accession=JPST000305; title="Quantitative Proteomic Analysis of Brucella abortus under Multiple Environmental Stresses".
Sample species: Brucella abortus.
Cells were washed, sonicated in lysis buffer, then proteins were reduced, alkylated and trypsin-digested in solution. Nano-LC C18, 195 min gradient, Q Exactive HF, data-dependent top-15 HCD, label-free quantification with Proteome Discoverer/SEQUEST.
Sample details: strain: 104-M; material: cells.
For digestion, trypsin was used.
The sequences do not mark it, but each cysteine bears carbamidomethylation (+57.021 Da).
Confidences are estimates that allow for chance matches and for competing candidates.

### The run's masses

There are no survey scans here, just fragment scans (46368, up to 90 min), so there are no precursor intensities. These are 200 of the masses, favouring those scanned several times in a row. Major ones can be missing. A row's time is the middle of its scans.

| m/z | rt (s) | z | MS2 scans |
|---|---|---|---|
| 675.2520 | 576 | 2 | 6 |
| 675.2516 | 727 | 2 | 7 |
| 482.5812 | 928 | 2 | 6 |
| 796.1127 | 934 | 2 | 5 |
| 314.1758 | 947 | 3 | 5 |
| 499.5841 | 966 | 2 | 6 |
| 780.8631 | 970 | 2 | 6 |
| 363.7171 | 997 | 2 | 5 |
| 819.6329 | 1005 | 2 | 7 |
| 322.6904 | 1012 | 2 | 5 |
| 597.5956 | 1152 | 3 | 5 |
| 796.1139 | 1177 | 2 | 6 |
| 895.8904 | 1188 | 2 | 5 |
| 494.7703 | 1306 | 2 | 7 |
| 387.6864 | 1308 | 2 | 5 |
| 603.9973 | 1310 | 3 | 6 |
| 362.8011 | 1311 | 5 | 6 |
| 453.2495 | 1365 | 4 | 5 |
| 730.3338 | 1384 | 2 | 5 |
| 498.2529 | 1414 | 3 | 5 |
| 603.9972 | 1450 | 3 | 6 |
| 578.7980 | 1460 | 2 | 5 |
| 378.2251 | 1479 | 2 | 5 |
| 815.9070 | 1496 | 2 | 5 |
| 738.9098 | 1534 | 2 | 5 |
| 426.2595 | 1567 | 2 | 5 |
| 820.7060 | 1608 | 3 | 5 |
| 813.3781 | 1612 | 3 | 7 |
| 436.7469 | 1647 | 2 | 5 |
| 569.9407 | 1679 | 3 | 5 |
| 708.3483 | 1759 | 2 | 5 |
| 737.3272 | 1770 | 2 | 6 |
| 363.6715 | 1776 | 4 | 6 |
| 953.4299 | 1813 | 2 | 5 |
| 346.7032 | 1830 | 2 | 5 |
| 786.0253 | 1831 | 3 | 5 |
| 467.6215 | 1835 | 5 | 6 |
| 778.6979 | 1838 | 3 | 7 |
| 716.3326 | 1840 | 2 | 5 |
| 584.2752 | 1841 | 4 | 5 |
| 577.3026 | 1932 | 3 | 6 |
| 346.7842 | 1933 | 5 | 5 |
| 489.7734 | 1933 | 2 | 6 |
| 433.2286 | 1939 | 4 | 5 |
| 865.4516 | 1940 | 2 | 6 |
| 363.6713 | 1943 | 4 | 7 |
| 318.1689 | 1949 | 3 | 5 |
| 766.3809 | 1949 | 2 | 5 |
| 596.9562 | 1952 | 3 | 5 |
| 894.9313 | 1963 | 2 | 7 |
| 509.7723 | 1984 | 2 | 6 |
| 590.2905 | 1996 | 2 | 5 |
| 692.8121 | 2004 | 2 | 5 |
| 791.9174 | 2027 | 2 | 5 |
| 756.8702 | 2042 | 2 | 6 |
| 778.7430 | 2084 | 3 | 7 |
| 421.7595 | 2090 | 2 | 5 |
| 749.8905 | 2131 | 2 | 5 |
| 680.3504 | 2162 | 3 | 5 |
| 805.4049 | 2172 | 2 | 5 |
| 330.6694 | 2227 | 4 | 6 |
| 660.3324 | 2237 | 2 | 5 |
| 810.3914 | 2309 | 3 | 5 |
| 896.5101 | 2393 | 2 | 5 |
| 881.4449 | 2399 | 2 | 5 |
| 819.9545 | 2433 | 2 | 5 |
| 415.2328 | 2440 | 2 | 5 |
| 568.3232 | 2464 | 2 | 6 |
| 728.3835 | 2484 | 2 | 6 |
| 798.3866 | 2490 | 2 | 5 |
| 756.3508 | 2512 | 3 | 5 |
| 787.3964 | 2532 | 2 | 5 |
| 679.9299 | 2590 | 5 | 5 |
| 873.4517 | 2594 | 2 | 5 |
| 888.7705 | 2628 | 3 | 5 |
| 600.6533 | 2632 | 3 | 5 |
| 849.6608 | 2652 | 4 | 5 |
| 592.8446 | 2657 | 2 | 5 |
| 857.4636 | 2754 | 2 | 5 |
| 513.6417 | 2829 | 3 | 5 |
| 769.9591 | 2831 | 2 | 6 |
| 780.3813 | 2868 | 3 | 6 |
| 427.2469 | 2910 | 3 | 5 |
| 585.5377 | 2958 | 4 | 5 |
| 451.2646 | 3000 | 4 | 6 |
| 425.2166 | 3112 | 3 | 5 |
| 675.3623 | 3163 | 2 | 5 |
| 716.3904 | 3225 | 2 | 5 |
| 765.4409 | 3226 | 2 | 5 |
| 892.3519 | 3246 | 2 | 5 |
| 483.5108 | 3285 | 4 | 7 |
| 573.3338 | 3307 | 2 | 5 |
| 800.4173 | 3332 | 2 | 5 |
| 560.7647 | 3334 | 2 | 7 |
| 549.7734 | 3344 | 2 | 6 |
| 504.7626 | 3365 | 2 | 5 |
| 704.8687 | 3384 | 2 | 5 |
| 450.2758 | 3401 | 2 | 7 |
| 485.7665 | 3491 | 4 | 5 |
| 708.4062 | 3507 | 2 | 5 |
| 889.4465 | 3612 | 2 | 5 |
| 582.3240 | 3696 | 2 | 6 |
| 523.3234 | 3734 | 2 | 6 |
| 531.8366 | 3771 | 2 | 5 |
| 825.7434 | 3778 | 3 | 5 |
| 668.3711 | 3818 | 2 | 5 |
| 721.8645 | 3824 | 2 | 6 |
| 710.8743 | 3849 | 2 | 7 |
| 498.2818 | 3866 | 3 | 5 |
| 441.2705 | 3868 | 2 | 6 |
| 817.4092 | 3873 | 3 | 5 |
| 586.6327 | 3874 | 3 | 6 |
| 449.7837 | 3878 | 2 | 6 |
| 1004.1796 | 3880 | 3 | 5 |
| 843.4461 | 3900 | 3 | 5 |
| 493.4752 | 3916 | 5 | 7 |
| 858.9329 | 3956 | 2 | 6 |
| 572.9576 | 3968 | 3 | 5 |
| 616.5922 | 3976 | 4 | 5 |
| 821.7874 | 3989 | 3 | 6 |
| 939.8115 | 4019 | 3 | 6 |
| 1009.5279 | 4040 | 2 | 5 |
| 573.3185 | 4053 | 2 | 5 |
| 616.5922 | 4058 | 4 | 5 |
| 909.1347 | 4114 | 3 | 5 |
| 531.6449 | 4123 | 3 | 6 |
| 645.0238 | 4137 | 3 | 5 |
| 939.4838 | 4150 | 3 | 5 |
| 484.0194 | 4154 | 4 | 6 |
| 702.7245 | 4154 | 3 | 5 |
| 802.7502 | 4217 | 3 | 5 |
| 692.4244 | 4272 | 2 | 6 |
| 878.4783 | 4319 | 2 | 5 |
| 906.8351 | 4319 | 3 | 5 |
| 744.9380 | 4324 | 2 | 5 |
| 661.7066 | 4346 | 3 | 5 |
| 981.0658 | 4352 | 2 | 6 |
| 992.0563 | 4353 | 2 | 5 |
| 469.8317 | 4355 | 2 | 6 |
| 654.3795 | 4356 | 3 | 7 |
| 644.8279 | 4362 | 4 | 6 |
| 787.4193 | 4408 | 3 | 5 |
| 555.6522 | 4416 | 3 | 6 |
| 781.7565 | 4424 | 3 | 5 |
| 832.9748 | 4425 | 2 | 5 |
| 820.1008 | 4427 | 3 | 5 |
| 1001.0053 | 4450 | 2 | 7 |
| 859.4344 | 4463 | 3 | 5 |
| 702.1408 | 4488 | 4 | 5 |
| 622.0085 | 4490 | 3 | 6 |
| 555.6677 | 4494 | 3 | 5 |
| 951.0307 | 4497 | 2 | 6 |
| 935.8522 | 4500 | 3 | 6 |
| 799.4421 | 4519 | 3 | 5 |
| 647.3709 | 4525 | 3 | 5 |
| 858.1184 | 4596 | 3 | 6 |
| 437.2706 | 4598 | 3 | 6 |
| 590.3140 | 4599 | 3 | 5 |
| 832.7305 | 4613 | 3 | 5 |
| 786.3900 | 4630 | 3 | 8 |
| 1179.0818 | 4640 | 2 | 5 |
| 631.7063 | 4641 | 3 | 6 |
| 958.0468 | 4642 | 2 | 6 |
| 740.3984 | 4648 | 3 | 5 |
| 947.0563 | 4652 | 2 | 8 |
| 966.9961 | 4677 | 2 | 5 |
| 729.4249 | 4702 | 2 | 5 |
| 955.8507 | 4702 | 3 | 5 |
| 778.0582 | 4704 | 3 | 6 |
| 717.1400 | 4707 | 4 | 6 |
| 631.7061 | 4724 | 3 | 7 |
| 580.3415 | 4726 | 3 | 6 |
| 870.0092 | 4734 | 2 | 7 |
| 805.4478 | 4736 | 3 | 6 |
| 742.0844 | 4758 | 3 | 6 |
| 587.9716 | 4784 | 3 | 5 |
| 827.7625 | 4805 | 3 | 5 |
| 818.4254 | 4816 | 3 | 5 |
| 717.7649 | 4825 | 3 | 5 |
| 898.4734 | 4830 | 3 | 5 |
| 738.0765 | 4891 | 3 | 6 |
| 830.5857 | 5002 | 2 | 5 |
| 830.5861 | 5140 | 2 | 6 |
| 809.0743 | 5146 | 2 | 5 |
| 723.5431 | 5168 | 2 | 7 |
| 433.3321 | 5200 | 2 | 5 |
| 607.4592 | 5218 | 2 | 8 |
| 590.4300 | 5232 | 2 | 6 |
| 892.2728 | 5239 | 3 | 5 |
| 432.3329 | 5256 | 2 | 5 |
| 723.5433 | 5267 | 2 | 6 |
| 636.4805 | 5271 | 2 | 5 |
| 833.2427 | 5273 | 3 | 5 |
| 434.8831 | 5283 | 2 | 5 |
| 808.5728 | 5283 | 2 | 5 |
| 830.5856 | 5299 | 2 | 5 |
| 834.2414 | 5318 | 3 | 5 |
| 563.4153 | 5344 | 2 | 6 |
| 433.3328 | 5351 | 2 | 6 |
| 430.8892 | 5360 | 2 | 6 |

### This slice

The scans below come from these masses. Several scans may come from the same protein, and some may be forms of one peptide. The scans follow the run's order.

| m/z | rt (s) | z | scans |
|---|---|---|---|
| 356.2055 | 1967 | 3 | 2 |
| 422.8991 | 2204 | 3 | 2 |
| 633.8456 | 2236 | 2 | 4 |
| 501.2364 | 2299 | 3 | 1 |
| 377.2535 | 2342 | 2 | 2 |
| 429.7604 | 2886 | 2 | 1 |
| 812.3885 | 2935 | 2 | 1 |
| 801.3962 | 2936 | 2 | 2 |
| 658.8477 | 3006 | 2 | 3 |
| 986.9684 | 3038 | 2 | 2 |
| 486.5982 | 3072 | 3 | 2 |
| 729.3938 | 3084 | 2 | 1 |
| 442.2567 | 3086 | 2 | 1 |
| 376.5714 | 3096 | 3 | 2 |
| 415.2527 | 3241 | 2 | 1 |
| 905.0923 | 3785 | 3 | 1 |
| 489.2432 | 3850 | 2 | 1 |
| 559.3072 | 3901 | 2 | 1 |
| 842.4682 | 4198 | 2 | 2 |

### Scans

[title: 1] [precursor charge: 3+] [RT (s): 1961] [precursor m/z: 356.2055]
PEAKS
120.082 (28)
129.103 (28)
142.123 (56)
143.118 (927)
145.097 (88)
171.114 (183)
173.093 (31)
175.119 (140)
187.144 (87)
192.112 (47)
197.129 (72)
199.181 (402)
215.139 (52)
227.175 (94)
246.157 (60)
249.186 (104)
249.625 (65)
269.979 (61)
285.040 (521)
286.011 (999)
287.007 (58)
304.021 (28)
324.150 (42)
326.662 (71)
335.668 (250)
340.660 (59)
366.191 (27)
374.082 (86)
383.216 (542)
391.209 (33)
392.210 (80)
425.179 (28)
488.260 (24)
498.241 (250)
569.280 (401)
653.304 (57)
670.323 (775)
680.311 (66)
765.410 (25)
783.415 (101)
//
Explained peaks:
y_1 +R	175.119
y_2 +A	246.157
y_3 +H	383.216
y_3^2	192.112
y_4 +D	498.241
y_4^2	249.625
y_5 +A	569.280
y_6 +T	670.323
y_6^2	335.668
y_7 +L	783.415
y_7^2	392.210
b_2 +GL	171.114
y_3-17	366.191
y_6-17	653.304
y_6-18^2	326.662
y_7-18	765.410
a_2	143.118
internal TA-28	145.097
internal TA	173.093
internal LT-28	187.144
internal LT-18	197.129
internal LL-28	199.181
internal LT	215.139
internal LL	227.175
internal TADH	425.179
Putative peptide: GLLLTADHAR
Reliability: 0.99
Other candidates: nothing close
From: N-formylglutamate amidohydrolase (BAB1_1763, Q2YRY3)

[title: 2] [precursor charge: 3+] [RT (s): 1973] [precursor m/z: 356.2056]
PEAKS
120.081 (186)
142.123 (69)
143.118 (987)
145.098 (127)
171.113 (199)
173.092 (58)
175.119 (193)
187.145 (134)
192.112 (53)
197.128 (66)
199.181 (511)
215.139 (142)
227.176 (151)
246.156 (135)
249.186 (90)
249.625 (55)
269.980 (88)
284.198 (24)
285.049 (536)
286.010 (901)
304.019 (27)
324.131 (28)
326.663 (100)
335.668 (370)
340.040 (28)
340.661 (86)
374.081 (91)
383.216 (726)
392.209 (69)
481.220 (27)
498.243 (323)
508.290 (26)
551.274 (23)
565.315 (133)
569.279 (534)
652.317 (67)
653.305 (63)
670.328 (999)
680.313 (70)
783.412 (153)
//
The same precursor as scan 1 and at about the same time. Shared peaks include that scan's y_3^2, y_4, y_4^2, y_5, y_6, y_6^2, y_7 and y_7^2.
Explained peaks:
y_1 +R	175.119
y_2 +A	246.156
y_3 +H	383.216
y_3^2	192.112
y_4 +D	498.243
y_4^2	249.625
y_5 +A	569.279
y_6 +T	670.328
y_6^2	335.668
y_7 +L	783.412
y_7^2	392.209
b_2 +GL	171.113
b_3 +L	284.198
y_4-17	481.220
y_5-18	551.274
y_6-18	652.317
y_6-17	653.305
y_6-18^2	326.663
a_2	143.118
internal TA-28	145.098
internal TA	173.092
internal LT-28	187.145
internal LT-18	197.128
internal LL-28	199.181
internal LT	215.139
internal LL	227.176
internal ADH	324.131
Putative peptide: GLLLTADHAR
Reliability: 0.99
Other candidates: nothing close
From: N-formylglutamate amidohydrolase (BAB1_1763, Q2YRY3)

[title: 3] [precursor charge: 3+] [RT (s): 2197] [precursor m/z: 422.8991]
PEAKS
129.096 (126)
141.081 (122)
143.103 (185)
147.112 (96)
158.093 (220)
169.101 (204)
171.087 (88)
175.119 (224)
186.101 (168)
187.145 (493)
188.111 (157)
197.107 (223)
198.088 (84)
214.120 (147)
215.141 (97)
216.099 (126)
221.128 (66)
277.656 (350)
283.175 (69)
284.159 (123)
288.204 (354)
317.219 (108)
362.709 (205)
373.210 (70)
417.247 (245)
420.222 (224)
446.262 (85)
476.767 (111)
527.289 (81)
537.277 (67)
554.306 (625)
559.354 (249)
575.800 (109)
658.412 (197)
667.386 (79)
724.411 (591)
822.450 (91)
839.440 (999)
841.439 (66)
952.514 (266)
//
Explained peaks:
y_1 +R	175.119
y_2 +I	288.204
y_3 +E	417.247
y_4 +H	554.306
y_4^2	277.656
y_5 +I	667.386
y_6 +G	724.411
y_6^2	362.709
y_7 +D	839.440
y_7^2	420.222
y_8^2 +L	476.767
y_9^2 +T	527.289
b_2 +VN	214.120
y_1-17	158.093
y_4-17	537.277
y_10-17^2	575.800
internal TL-28	187.145
internal NT-18	198.088
internal TL	215.141
internal NT	216.099
Putative peptide: VNTLDGIHEIR
Reliability: 0.99
Other candidates: nothing close
From: N-formylglutamate amidohydrolase (BAB1_1763, Q2YRY3)

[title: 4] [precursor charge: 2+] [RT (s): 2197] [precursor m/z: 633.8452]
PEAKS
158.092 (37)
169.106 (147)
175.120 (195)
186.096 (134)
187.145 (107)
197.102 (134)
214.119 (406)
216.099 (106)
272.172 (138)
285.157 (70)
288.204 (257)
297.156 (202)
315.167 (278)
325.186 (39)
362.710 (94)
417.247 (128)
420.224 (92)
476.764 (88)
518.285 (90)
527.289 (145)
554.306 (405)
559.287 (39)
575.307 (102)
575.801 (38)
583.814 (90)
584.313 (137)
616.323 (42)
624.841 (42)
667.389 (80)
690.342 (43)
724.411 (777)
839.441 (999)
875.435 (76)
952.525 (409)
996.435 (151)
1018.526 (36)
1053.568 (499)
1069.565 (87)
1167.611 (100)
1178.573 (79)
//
Same neutral mass as scan 3, in a different charge state and at about the same time. The peaks in common include scan 3's y_4, y_5, y_6, y_6^2, y_7, y_7^2, y_8^2 and y_9^2.
Explained peaks:
y_1 +R	175.120
y_2 +I	288.204
y_3 +E	417.247
y_4 +H	554.306
y_5 +I	667.389
y_6 +G	724.411
y_6^2	362.710
y_7 +D	839.441
y_7^2	420.224
y_8 +L	952.525
y_8^2	476.764
y_9 +T	1053.568
y_9^2	527.289
y_10 +N	1167.611
y_10^2	584.313
b_2 +VN	214.119
b_3 +T	315.167
y_1-17	158.092
y_9-18^2	518.285
y_10-18^2	575.307
y_10-17^2	575.801
b_3-18	297.156
precursor-18^2	624.841
internal NT	216.099
Putative peptide: VNTLDGIHEIR
Reliability: 0.99
Other candidates: nothing close
From: N-formylglutamate amidohydrolase (BAB1_1763, Q2YRY3)

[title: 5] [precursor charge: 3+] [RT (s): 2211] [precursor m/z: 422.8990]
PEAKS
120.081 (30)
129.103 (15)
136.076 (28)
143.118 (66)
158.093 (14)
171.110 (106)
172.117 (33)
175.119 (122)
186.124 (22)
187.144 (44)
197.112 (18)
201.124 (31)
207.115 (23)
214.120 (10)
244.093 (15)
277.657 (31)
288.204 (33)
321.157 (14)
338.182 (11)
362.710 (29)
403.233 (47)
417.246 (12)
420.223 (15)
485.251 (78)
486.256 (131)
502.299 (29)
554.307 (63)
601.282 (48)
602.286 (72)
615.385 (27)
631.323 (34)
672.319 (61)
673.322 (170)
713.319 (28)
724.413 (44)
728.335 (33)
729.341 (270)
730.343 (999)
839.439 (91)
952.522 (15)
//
The same precursor as scan 3 and at about the same time. The peaks in common include that scan's y_2, y_3, y_4, y_4^2, y_6, y_6^2, y_7 and y_7^2.
Explained peaks:
y_1 +R	175.119
y_2 +I	288.204
y_3 +E	417.246
y_4 +H	554.307
y_4^2	277.657
y_6 +GI	724.413
y_6^2	362.710
y_7 +D	839.439
y_7^2	420.223
y_8 +L	952.522
b_2 +VN	214.120
y_1-17	158.093
a_2	186.124
Putative peptide: VNTLDGIHEIR
Reliability: 0.99
Other candidates: nothing close
From: N-formylglutamate amidohydrolase (BAB1_1763, Q2YRY3)

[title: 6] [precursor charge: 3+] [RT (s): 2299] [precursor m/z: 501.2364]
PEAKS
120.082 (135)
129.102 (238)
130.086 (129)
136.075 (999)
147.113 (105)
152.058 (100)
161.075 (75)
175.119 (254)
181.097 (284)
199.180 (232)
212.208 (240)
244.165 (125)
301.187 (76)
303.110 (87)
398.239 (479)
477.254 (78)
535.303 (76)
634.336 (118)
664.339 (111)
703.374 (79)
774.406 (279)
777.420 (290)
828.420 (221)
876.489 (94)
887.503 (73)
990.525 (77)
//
Explained peaks:
y_1 +K	147.113
y_2 +P	244.165
y_3 +G	301.187
y_4 +P	398.239
y_5 +H	535.303
y_6 +E	664.339
y_7 +L	777.420
y_8 +V	876.489
y_9 +N	990.525
y_1-18	129.102
y_1-17	130.086
internal GMN	303.110
immonium Y	136.075
Putative peptide: YCGMNVLEHPGPK
Reliability: 0.99
Other candidates: nothing close
From: Uncharacterized protein (BruAb2_0901, Q576Z6)

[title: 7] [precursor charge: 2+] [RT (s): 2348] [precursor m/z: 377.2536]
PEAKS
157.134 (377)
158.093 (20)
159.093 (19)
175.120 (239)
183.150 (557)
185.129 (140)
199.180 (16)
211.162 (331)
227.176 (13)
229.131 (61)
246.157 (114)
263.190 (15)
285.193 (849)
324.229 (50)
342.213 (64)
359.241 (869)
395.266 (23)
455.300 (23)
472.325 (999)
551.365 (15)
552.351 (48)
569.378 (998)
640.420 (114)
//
Explained peaks:
y_1 +R	175.120
y_2 +A	246.157
y_3 +L	359.241
y_4 +L	472.325
y_5 +P	569.378
y_5^2	285.193
y_6 +A	640.420
b_2 +LA	185.129
b_4 +PL	395.266
y_1-17	158.093
y_2-17	229.131
y_3-17	342.213
y_4-17	455.300
y_5-17	552.351
a_2	157.134
internal LL-28	199.180
internal LL	227.176
internal PLL	324.229
Putative peptide: LAPLLAR
Reliability: 0.99
Other candidates: nothing close
From: N-formylglutamate amidohydrolase (BAB1_1763, Q2YRY3)

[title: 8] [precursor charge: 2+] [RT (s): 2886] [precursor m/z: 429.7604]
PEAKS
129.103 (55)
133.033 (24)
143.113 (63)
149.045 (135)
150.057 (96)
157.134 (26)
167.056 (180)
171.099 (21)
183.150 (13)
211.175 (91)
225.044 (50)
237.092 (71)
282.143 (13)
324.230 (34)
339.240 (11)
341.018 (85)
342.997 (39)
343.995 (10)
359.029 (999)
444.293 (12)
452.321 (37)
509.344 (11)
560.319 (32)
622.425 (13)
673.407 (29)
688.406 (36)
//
Explained peaks:
y_1 +M	150.057
y_2 +S	237.092
y_5 +PLL	560.319
y_6 +K	688.406
b_5	509.344
b_6 +L	622.425
Putative peptide: AVKPLLSM
Reliability: 0.90
Other candidates: nothing close
From: N-formylglutamate amidohydrolase (BAB1_1763, Q2YRY3)

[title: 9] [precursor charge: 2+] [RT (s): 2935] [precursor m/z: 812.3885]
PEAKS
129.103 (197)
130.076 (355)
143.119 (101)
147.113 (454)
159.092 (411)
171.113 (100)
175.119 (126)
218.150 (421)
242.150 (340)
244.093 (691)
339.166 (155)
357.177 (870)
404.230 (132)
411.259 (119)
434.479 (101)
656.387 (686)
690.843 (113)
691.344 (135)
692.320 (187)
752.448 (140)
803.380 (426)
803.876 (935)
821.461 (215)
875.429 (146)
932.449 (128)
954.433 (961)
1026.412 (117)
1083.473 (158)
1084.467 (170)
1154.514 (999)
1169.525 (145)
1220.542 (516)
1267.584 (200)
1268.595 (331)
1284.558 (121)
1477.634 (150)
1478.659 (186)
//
Explained peaks:
y_1 +K	147.113
y_2 +A	218.150
y_3 +W	404.230
y_6 +ASE	691.344
y_9 +PSG	932.449
y_10 +E[+21.9819]	1083.473
y_11 +A	1154.514
y_12 +I	1267.584
y_13^2 +L	690.843
b_2 +QD	244.093
b_3 +L	357.177
b_6 +IAE[+21.9819]	692.320
b_12	1220.542
y_1-18	129.103
b_3-18	339.166
precursor-18^2	803.380
precursor-17^2	803.876
immonium W	159.092
y_10 13C	1084.467
Putative peptide: QDLIAEPSGASEWAK plus a sodium ion in place of a proton (+21.982 Da), site not determined
Reliability: 0.90
Other candidates: nothing close
From: N-formylglutamate amidohydrolase (BAB1_1763, Q2YRY3)

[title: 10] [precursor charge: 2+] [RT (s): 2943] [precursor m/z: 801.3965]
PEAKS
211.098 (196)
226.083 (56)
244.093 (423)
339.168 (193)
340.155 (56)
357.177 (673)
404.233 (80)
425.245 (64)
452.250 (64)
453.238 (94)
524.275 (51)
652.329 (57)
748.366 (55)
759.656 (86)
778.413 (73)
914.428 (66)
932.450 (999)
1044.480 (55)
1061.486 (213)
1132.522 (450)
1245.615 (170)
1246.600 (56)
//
Compared with scan 9, the neutral mass is about 21.98 Da lighter. The peaks in common include scan 9's b_2, b_3, y_3 and y_9. Moved by the same mass: that scan's y_10 to 1061.486, y_11 to 1132.522, y_12 to 1245.615.
Explained peaks:
y_3 +WAK	404.233
y_7	748.366
y_9 +PS	932.450
y_10 +E	1061.486
y_11 +A	1132.522
y_12 +I	1245.615
b_2 +QD	244.093
b_3 +L	357.177
y_9-18	914.428
y_10-17	1044.480
b_2-18	226.083
b_3-18	339.168
b_3-17	340.155
b_4-18	452.250
b_4-17	453.238
b_5-17	524.275
b_6-18	652.329
Putative peptide: QDLIAEPSGASEWAK
Reliability: 0.99
Other candidates: nothing close
From: N-formylglutamate amidohydrolase (BAB1_1763, Q2YRY3)

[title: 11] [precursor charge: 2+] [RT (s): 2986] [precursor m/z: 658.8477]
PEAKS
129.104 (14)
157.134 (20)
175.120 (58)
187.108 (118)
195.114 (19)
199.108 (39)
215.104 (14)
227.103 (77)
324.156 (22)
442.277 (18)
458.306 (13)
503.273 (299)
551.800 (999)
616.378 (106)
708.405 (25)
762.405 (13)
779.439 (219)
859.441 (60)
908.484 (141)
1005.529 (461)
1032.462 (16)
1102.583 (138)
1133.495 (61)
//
Explained peaks:
y_1 +R	175.120
y_4 +LGL	458.306
y_6 +GT	616.378
y_7 +Y	779.439
y_8 +E	908.484
y_9 +P	1005.529
y_9^2	503.273
y_10 +P	1102.583
y_10^2	551.800
b_2 +DV	215.104
y_7-17	762.405
a_2	187.108
internal PP	195.114
internal PE-28	199.108
internal PE	227.103
internal PPE	324.156
Putative peptide: DVPPEYGTLGLR
Reliability: 0.99
Other candidates: nothing close
From: N-formylglutamate amidohydrolase (BAB1_1763, Q2YRY3)

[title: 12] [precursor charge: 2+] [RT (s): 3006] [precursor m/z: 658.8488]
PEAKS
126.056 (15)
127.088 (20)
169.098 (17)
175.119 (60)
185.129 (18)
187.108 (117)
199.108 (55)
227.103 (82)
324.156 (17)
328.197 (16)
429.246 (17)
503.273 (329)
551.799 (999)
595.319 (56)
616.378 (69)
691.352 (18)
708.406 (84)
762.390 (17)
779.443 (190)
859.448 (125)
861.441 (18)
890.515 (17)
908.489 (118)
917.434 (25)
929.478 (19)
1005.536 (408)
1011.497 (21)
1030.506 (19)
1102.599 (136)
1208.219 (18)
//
The same precursor as scan 11 and at about the same time. Shared peaks include scan 11's y_1, y_6, y_7, y_8, y_9, y_9^2, y_10 and y_10^2.
Explained peaks:
y_1 +R	175.119
y_6	616.378
y_7 +Y	779.443
y_8 +E	908.489
y_9 +P	1005.536
y_9^2	503.273
y_10 +P	1102.599
y_10^2	551.799
y_3-17	328.197
a_2	187.108
internal PE-28	199.108
internal PE	227.103
internal PPE	324.156
Putative peptide: DVPPEYGTLGLR
Reliability: 0.99
Other candidates: nothing close
From: N-formylglutamate amidohydrolase (BAB1_1763, Q2YRY3)

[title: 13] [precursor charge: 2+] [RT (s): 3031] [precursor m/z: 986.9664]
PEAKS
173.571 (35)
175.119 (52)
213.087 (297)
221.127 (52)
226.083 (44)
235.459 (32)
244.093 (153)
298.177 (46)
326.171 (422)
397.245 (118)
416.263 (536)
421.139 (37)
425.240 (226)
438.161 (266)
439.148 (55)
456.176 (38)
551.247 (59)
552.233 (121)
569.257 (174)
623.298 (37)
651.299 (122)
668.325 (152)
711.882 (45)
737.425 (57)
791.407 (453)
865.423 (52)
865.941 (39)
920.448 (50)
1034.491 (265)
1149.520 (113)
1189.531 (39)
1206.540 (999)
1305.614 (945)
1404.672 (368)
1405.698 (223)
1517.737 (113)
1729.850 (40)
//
Explained peaks:
y_1 +R	175.119
y_4 +GAL	416.263
y_7 +PYD	791.407
y_8 +E	920.448
y_9 +N	1034.491
y_10 +D	1149.520
y_11 +G	1206.540
y_12 +V	1305.614
y_13 +V	1404.672
y_16 +PDL	1729.850
y_16^2	865.423
b_2 +EN	244.093
b_4 +PD	456.176
b_5 +L	569.257
b_6 +V	668.325
b_2-18	226.083
b_4-18	438.161
b_4-17	439.148
b_5-18	551.247
b_5-17	552.233
b_6-17	651.299
internal PD	213.087
internal PDL	326.171
internal PDLV	425.240
Putative peptide: ENPDLVVGDNEPYDGALR
Reliability: 0.99
Other candidates: nothing close
From: N-formylglutamate amidohydrolase (BAB1_1763, Q2YRY3)

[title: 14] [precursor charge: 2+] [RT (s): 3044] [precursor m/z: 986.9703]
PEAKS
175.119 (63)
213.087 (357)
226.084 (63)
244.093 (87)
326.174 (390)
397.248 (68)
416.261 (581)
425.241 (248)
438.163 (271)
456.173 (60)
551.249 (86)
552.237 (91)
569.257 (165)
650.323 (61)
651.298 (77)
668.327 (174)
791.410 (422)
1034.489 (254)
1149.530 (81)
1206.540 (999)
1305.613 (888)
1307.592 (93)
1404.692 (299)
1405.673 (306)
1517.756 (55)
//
Same precursor as scan 13 and at about the same time. Shared peaks include that scan's y_1, y_4, y_7, y_9, y_10, y_11, y_12 and y_13.
Explained peaks:
y_1 +R	175.119
y_4 +GAL	416.261
y_7 +PYD	791.410
y_9 +NE	1034.489
y_10 +D	1149.530
y_11 +G	1206.540
y_12 +V	1305.613
y_13 +V	1404.692
y_14 +L	1517.756
b_2 +EN	244.093
b_4 +PD	456.173
b_5 +L	569.257
b_6 +V	668.327
b_2-18	226.084
b_4-18	438.163
b_5-18	551.249
b_5-17	552.237
b_6-18	650.323
b_6-17	651.298
internal PD	213.087
internal PDL	326.174
internal PDLV	425.241
Putative peptide: ENPDLVVGDNEPYDGALR
Reliability: 0.99
Other candidates: nothing close
From: N-formylglutamate amidohydrolase (BAB1_1763, Q2YRY3)

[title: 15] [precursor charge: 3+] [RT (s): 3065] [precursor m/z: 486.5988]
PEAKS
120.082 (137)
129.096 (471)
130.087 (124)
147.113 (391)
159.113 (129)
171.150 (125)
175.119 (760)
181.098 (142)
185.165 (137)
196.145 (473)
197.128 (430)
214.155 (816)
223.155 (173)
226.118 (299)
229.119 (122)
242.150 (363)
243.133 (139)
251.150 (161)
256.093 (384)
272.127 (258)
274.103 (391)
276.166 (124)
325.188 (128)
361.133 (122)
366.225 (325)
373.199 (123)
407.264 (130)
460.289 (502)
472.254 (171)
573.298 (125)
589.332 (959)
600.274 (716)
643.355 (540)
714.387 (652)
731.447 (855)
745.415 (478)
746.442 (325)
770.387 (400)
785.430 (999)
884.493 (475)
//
Explained peaks:
y_1 +R	175.119
y_2 +T	276.166
y_4 +AL	460.289
y_5 +E	589.332
y_7 +GV	745.415
b_2 +HI	251.150
b_4^2 +AY	243.133
b_5 +D	600.274
b_7 +IG	770.387
a_2	223.155
Putative peptide: HIAYDIGVEALTR
Reliability: 0.99
Other candidates: nothing close
From: N-formylglutamate amidohydrolase (BAB1_1763, Q2YRY3)

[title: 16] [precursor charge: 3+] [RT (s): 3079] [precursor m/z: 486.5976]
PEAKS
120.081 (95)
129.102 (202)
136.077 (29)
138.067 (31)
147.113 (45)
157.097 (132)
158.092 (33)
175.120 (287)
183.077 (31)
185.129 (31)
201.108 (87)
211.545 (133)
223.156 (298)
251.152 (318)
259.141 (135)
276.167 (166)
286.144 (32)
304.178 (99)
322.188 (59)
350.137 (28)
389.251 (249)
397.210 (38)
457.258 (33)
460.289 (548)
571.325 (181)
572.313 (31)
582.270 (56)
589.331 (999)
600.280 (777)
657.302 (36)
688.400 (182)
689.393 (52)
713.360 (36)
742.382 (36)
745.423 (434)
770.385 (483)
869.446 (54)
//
The same precursor as scan 15 and at about the same time. Recurring here: scan 15's b_2, b_5, b_7, y_1, y_2, y_4, y_5 and y_7.
Explained peaks:
y_1 +R	175.120
y_2 +T	276.167
y_3 +L	389.251
y_4 +A	460.289
y_5 +E	589.331
y_6 +V	688.400
y_7 +G	745.423
b_2 +HI	251.152
b_3 +A	322.188
b_5 +YD	600.280
b_6 +I	713.360
b_7 +G	770.385
b_8 +V	869.446
y_1-17	158.092
y_2-17	259.141
y_5-18	571.325
b_3-18	304.178
b_5-18	582.270
a_2	223.156
internal GV-28	129.102
internal GV	157.097
internal IA	185.129
internal AYD	350.137
immonium Y	136.077
Putative peptide: HIAYDIGVEALTR
Reliability: 0.99
Other candidates: nothing close
From: N-formylglutamate amidohydrolase (BAB1_1763, Q2YRY3)

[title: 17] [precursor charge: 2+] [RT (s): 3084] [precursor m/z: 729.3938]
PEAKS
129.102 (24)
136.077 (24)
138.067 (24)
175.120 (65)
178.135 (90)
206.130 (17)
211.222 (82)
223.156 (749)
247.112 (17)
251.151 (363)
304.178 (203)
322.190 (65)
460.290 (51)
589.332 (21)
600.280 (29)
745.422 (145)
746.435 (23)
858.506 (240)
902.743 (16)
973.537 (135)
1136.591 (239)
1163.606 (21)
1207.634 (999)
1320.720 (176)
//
The same neutral mass as scan 15, at another charge and at about the same time. Recurring here: that scan's b_2, b_5, y_1, y_4, y_5 and y_7.
Explained peaks:
y_1 +R	175.120
y_4 +ALT	460.290
y_5 +E	589.332
y_7 +GV	745.422
y_8 +I	858.506
y_9 +D	973.537
y_10 +Y	1136.591
y_11 +A	1207.634
y_12 +I	1320.720
b_2 +HI	251.151
b_3 +A	322.190
b_5 +YD	600.280
b_3-18	304.178
a_2	223.156
immonium Y	136.077
Putative peptide: HIAYDIGVEALTR
Reliability: 0.99
Other candidates: nothing close
From: N-formylglutamate amidohydrolase (BAB1_1763, Q2YRY3)

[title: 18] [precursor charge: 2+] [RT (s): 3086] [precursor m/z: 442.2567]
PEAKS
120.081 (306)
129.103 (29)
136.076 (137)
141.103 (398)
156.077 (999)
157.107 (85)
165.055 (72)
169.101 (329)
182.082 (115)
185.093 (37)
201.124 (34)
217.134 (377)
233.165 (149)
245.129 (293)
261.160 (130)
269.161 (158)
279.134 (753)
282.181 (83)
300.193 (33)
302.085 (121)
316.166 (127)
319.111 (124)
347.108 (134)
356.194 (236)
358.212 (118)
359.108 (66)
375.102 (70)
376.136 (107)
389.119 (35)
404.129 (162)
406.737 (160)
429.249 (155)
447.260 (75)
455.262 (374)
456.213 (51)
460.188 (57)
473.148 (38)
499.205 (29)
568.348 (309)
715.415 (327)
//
Explained peaks:
y_1 +H	156.077
y_2 +I	269.161
y_3 +S	356.194
y_4 +V	455.262
y_5 +I	568.348
y_6 +F	715.415
y_6^2	358.212
y_7^2 +P	406.737
b_3 +APF	316.166
b_4 +I	429.249
a_2	141.103
internal SI	201.124
internal PF-28	217.134
internal FI-28	233.165
internal PF	245.129
internal FI	261.160
internal IVS-18	282.181
internal IVS	300.193
internal FIVS	447.260
immonium F	120.081
Putative peptide: APFIVSIH
Reliability: 0.99
Other candidates: nothing close
From: N-formylglutamate amidohydrolase (BAB1_1763, Q2YRY3)

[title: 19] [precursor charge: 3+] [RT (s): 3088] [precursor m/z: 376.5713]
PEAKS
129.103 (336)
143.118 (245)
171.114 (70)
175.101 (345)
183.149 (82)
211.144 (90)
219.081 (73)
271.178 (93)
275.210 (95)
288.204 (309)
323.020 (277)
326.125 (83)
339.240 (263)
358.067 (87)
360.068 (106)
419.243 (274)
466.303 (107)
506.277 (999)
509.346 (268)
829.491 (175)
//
Against scan 8, this peptide measures about 269.19 Da heavier. Shared peaks include that scan's b_5. Moved by the same mass: scan 8's y_1 to 419.243 (y_3 here), y_2 to 506.277 (y_4 here), y_5 to 829.491 (y_7 here).
Explained peaks:
y_2 +LR	288.204
y_3 +M	419.243
y_4 +S	506.277
y_7 +PLL	829.491
b_2 +AV	171.114
b_5 +KPL	509.346
y_2-17	271.178
a_2	143.118
internal PL-28	183.149
internal PL	211.144
internal SM	219.081
internal KPL	339.240
Putative peptide: AVKPLLSMLR
Reliability: 0.99
Other candidates: nothing close
From: N-formylglutamate amidohydrolase (BAB1_1763, Q2YRY3)

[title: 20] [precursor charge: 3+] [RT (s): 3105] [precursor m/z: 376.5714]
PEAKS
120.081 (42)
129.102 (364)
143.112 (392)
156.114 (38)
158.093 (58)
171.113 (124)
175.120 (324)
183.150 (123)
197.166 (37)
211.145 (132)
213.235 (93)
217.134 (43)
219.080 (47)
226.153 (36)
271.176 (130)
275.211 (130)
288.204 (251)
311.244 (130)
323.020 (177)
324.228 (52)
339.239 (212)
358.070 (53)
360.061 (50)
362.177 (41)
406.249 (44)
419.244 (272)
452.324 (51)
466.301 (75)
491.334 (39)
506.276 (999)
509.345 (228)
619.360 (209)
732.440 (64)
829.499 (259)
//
The same precursor as scan 19 and at about the same time. Shared peaks include that scan's b_2, b_5, y_2, y_3, y_4 and y_7.
Explained peaks:
y_1 +R	175.120
y_2 +L	288.204
y_3 +M	419.244
y_4 +S	506.276
y_5 +L	619.360
y_6 +L	732.440
y_7 +P	829.499
b_2 +AV	171.113
b_5 +KPL	509.345
y_1-17	158.093
y_2-17	271.176
y_7-18^2	406.249
b_5-18	491.334
internal PL-28	183.150
internal PL	211.145
internal SM	219.080
internal KP	226.153
internal PLL	324.228
internal KPL	339.239
internal KPLL	452.324
Putative peptide: AVKPLLSMLR
Reliability: 0.99
Other candidates: nothing close
From: N-formylglutamate amidohydrolase (BAB1_1763, Q2YRY3)

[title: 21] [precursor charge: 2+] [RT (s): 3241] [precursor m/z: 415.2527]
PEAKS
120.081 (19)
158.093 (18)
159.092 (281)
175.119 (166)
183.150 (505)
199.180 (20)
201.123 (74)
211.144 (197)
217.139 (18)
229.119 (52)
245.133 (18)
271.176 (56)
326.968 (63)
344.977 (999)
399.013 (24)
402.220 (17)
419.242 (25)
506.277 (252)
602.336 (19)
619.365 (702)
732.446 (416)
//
Relative to scan 19, this peptide measures about 298.20 Da lighter. The peaks in common include that scan's y_3 and y_4. Shifted by that mass: scan 19's b_5 to 211.144 (b_2 here).
Explained peaks:
y_1 +R	175.119
y_3 +ML	419.242
y_4 +S	506.277
y_5 +L	619.365
y_6 +L	732.446
b_2 +PL	211.144
y_1-17	158.093
y_2-17	271.176
y_3-17	402.220
y_5-17	602.336
a_2	183.150
internal LS	201.123
internal ML-28	217.139
internal ML	245.133
Putative peptide: PLLSMLR
Reliability: 0.99
Other candidates: nothing close
From: N-formylglutamate amidohydrolase (BAB1_1763, Q2YRY3)

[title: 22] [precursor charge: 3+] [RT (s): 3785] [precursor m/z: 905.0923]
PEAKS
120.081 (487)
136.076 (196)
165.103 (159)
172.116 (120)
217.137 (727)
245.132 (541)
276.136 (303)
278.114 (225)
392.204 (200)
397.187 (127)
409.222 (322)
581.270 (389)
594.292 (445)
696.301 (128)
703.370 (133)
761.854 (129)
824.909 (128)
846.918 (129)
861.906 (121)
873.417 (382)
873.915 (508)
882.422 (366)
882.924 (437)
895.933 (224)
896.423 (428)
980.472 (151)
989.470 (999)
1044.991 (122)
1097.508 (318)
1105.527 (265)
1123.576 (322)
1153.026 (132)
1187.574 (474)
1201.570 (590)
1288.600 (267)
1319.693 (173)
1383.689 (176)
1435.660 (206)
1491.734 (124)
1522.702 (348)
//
Explained peaks:
y_3 +FSR	409.222
y_5 +GD	581.270
y_6 +D	696.301
y_8 +SI	896.423
y_11 +PAH	1201.570
y_12 +S	1288.600
y_13 +F	1435.660
y_14 +S	1522.702
y_14^2	761.854
y_16^2 +SI	861.906
y_19^2 +PSA	989.470
y_21^2 +SE	1097.508
b_2 +ML	245.132
b_3 +F	392.204
b_22^2	1153.026
y_19-18^2	980.472
y_20-18^2	1044.991
a_2	217.137
internal FQ	276.136
immonium F	120.081
Putative peptide: MLFQSEPSASISFSPAHSIDGDFSR
Reliability: 0.99
Other candidates: nothing close
From: N-formylglutamate amidohydrolase (BAB1_1763, Q2YRY3)

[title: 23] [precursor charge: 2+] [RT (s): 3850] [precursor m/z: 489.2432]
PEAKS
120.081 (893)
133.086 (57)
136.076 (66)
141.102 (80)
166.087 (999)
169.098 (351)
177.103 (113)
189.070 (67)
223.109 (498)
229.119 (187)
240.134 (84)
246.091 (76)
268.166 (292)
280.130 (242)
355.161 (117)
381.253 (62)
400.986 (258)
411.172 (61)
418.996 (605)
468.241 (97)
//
Explained peaks:
y_1 +F	166.087
y_2 +G	223.109
y_3 +G	280.130
y_4 +M	411.172
b_2 +LD	229.119
b_5 +APA	468.241
internal AP-28	141.102
internal AP	169.098
internal MG	189.070
internal APA	240.134
internal MGG	246.091
internal PAV	268.166
internal DAPA	355.161
immonium F	120.081
Putative peptide: LDAPAVMGGF
Reliability: 0.99
Other candidates: nothing close
From: N-formylglutamate amidohydrolase (BAB1_1763, Q2YRY3)

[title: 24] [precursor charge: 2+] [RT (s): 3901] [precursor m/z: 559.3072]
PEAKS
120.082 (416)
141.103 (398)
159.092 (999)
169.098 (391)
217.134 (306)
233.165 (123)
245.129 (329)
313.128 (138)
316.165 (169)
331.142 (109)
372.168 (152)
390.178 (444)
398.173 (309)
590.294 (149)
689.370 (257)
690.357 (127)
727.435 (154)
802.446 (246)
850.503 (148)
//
Compared with scan 18, this peptide measures about 234.10 Da heavier. Shared peaks include scan 18's b_3. Shifted by that mass: that scan's y_1 to 390.178 (y_3 here), y_3 to 590.294 (y_5 here), y_4 to 689.370 (y_6 here), y_5 to 802.446 (y_7 here).
Explained peaks:
y_3 +HSF	390.178
y_5 +SI	590.294
y_6 +V	689.370
y_7 +I	802.446
b_2 +AP	169.098
b_3 +F	316.165
y_3-18	372.168
a_2	141.103
internal PF-28	217.134
internal PF	245.129
immonium F	120.082
Putative peptide: APFIVSIHSF
Reliability: 0.99
Other candidates: nothing close
From: N-formylglutamate amidohydrolase (BAB1_1763, Q2YRY3)

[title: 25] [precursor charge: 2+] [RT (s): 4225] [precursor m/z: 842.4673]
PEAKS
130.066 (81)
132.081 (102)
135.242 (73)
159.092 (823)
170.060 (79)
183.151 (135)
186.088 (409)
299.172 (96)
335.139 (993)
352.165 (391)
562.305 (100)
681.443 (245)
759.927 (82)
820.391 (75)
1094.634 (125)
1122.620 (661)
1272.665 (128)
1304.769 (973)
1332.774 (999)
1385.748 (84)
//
Explained peaks:
y_2 +WF	352.165
y_4 +PI	562.305
y_10	1272.665
y_11 +I	1385.748
b_2 +GQ	186.088
b_3 +I	299.172
b_6 +ILR	681.443
b_10	1122.620
b_12 +PI	1332.774
b_13^2 +W	759.927
a_10	1094.634
a_12	1304.769
immonium W	159.092
Putative peptide: GQIILRPTNEPIWF
Reliability: 0.99
Other candidates: nothing close
From: Uncharacterized protein (BruAb2_0901, Q576Z6)

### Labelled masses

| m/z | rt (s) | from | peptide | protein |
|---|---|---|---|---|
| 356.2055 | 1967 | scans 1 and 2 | GLLLTADHAR | N-formylglutamate amidohydrolase (Q2YRY3) |
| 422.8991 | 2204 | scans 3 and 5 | VNTLDGIHEIR | N-formylglutamate amidohydrolase (Q2YRY3) |
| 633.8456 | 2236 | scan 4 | VNTLDGIHEIR | N-formylglutamate amidohydrolase (Q2YRY3) |
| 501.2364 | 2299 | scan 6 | YCGMNVLEHPGPK | Uncharacterized protein (Q576Z6) |
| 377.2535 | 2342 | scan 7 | LAPLLAR | N-formylglutamate amidohydrolase (Q2YRY3) |
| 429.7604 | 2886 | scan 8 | AVKPLLSM | N-formylglutamate amidohydrolase (Q2YRY3) |
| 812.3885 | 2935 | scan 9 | QDLIAEPSGASEWAK + a sodium ion in place of a proton (+21.982 Da) (site open) | N-formylglutamate amidohydrolase (Q2YRY3) |
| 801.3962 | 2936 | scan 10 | QDLIAEPSGASEWAK | N-formylglutamate amidohydrolase (Q2YRY3) |
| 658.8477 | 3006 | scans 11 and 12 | DVPPEYGTLGLR | N-formylglutamate amidohydrolase (Q2YRY3) |
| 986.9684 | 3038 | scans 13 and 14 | ENPDLVVGDNEPYDGALR | N-formylglutamate amidohydrolase (Q2YRY3) |
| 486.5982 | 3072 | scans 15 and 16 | HIAYDIGVEALTR | N-formylglutamate amidohydrolase (Q2YRY3) |
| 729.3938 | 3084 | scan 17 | HIAYDIGVEALTR | N-formylglutamate amidohydrolase (Q2YRY3) |
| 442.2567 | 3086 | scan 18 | APFIVSIH | N-formylglutamate amidohydrolase (Q2YRY3) |
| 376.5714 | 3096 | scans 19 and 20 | AVKPLLSMLR | N-formylglutamate amidohydrolase (Q2YRY3) |
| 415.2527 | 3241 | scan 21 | PLLSMLR | N-formylglutamate amidohydrolase (Q2YRY3) |
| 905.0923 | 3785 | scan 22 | MLFQSEPSASISFSPAHSIDGDFSR | N-formylglutamate amidohydrolase (Q2YRY3) |
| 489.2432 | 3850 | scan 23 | LDAPAVMGGF | N-formylglutamate amidohydrolase (Q2YRY3) |
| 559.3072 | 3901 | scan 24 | APFIVSIHSF | N-formylglutamate amidohydrolase (Q2YRY3) |
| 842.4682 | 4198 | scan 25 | GQIILRPTNEPIWF | Uncharacterized protein (Q576Z6) |

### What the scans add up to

- Scans 1, 2, 3, 4, 5, 7, 8, 9, 10, 11, 12, 13, 14, 15, 16, 17, 18, 19, 20, 21, 22, 23 and 24: 14 peptides of N-formylglutamate amidohydrolase (BAB1_1763, Q2YRY3). These scans cover residues 1-35, 37-48, 55-67, 73-82, 148-157, 180-207, 229-243 and 245-262 of its 272 residues.
- Scans 6 and 25: 2 peptides of Uncharacterized protein (BruAb2_0901, Q576Z6). These scans cover residues 40-66 of its 179 residues.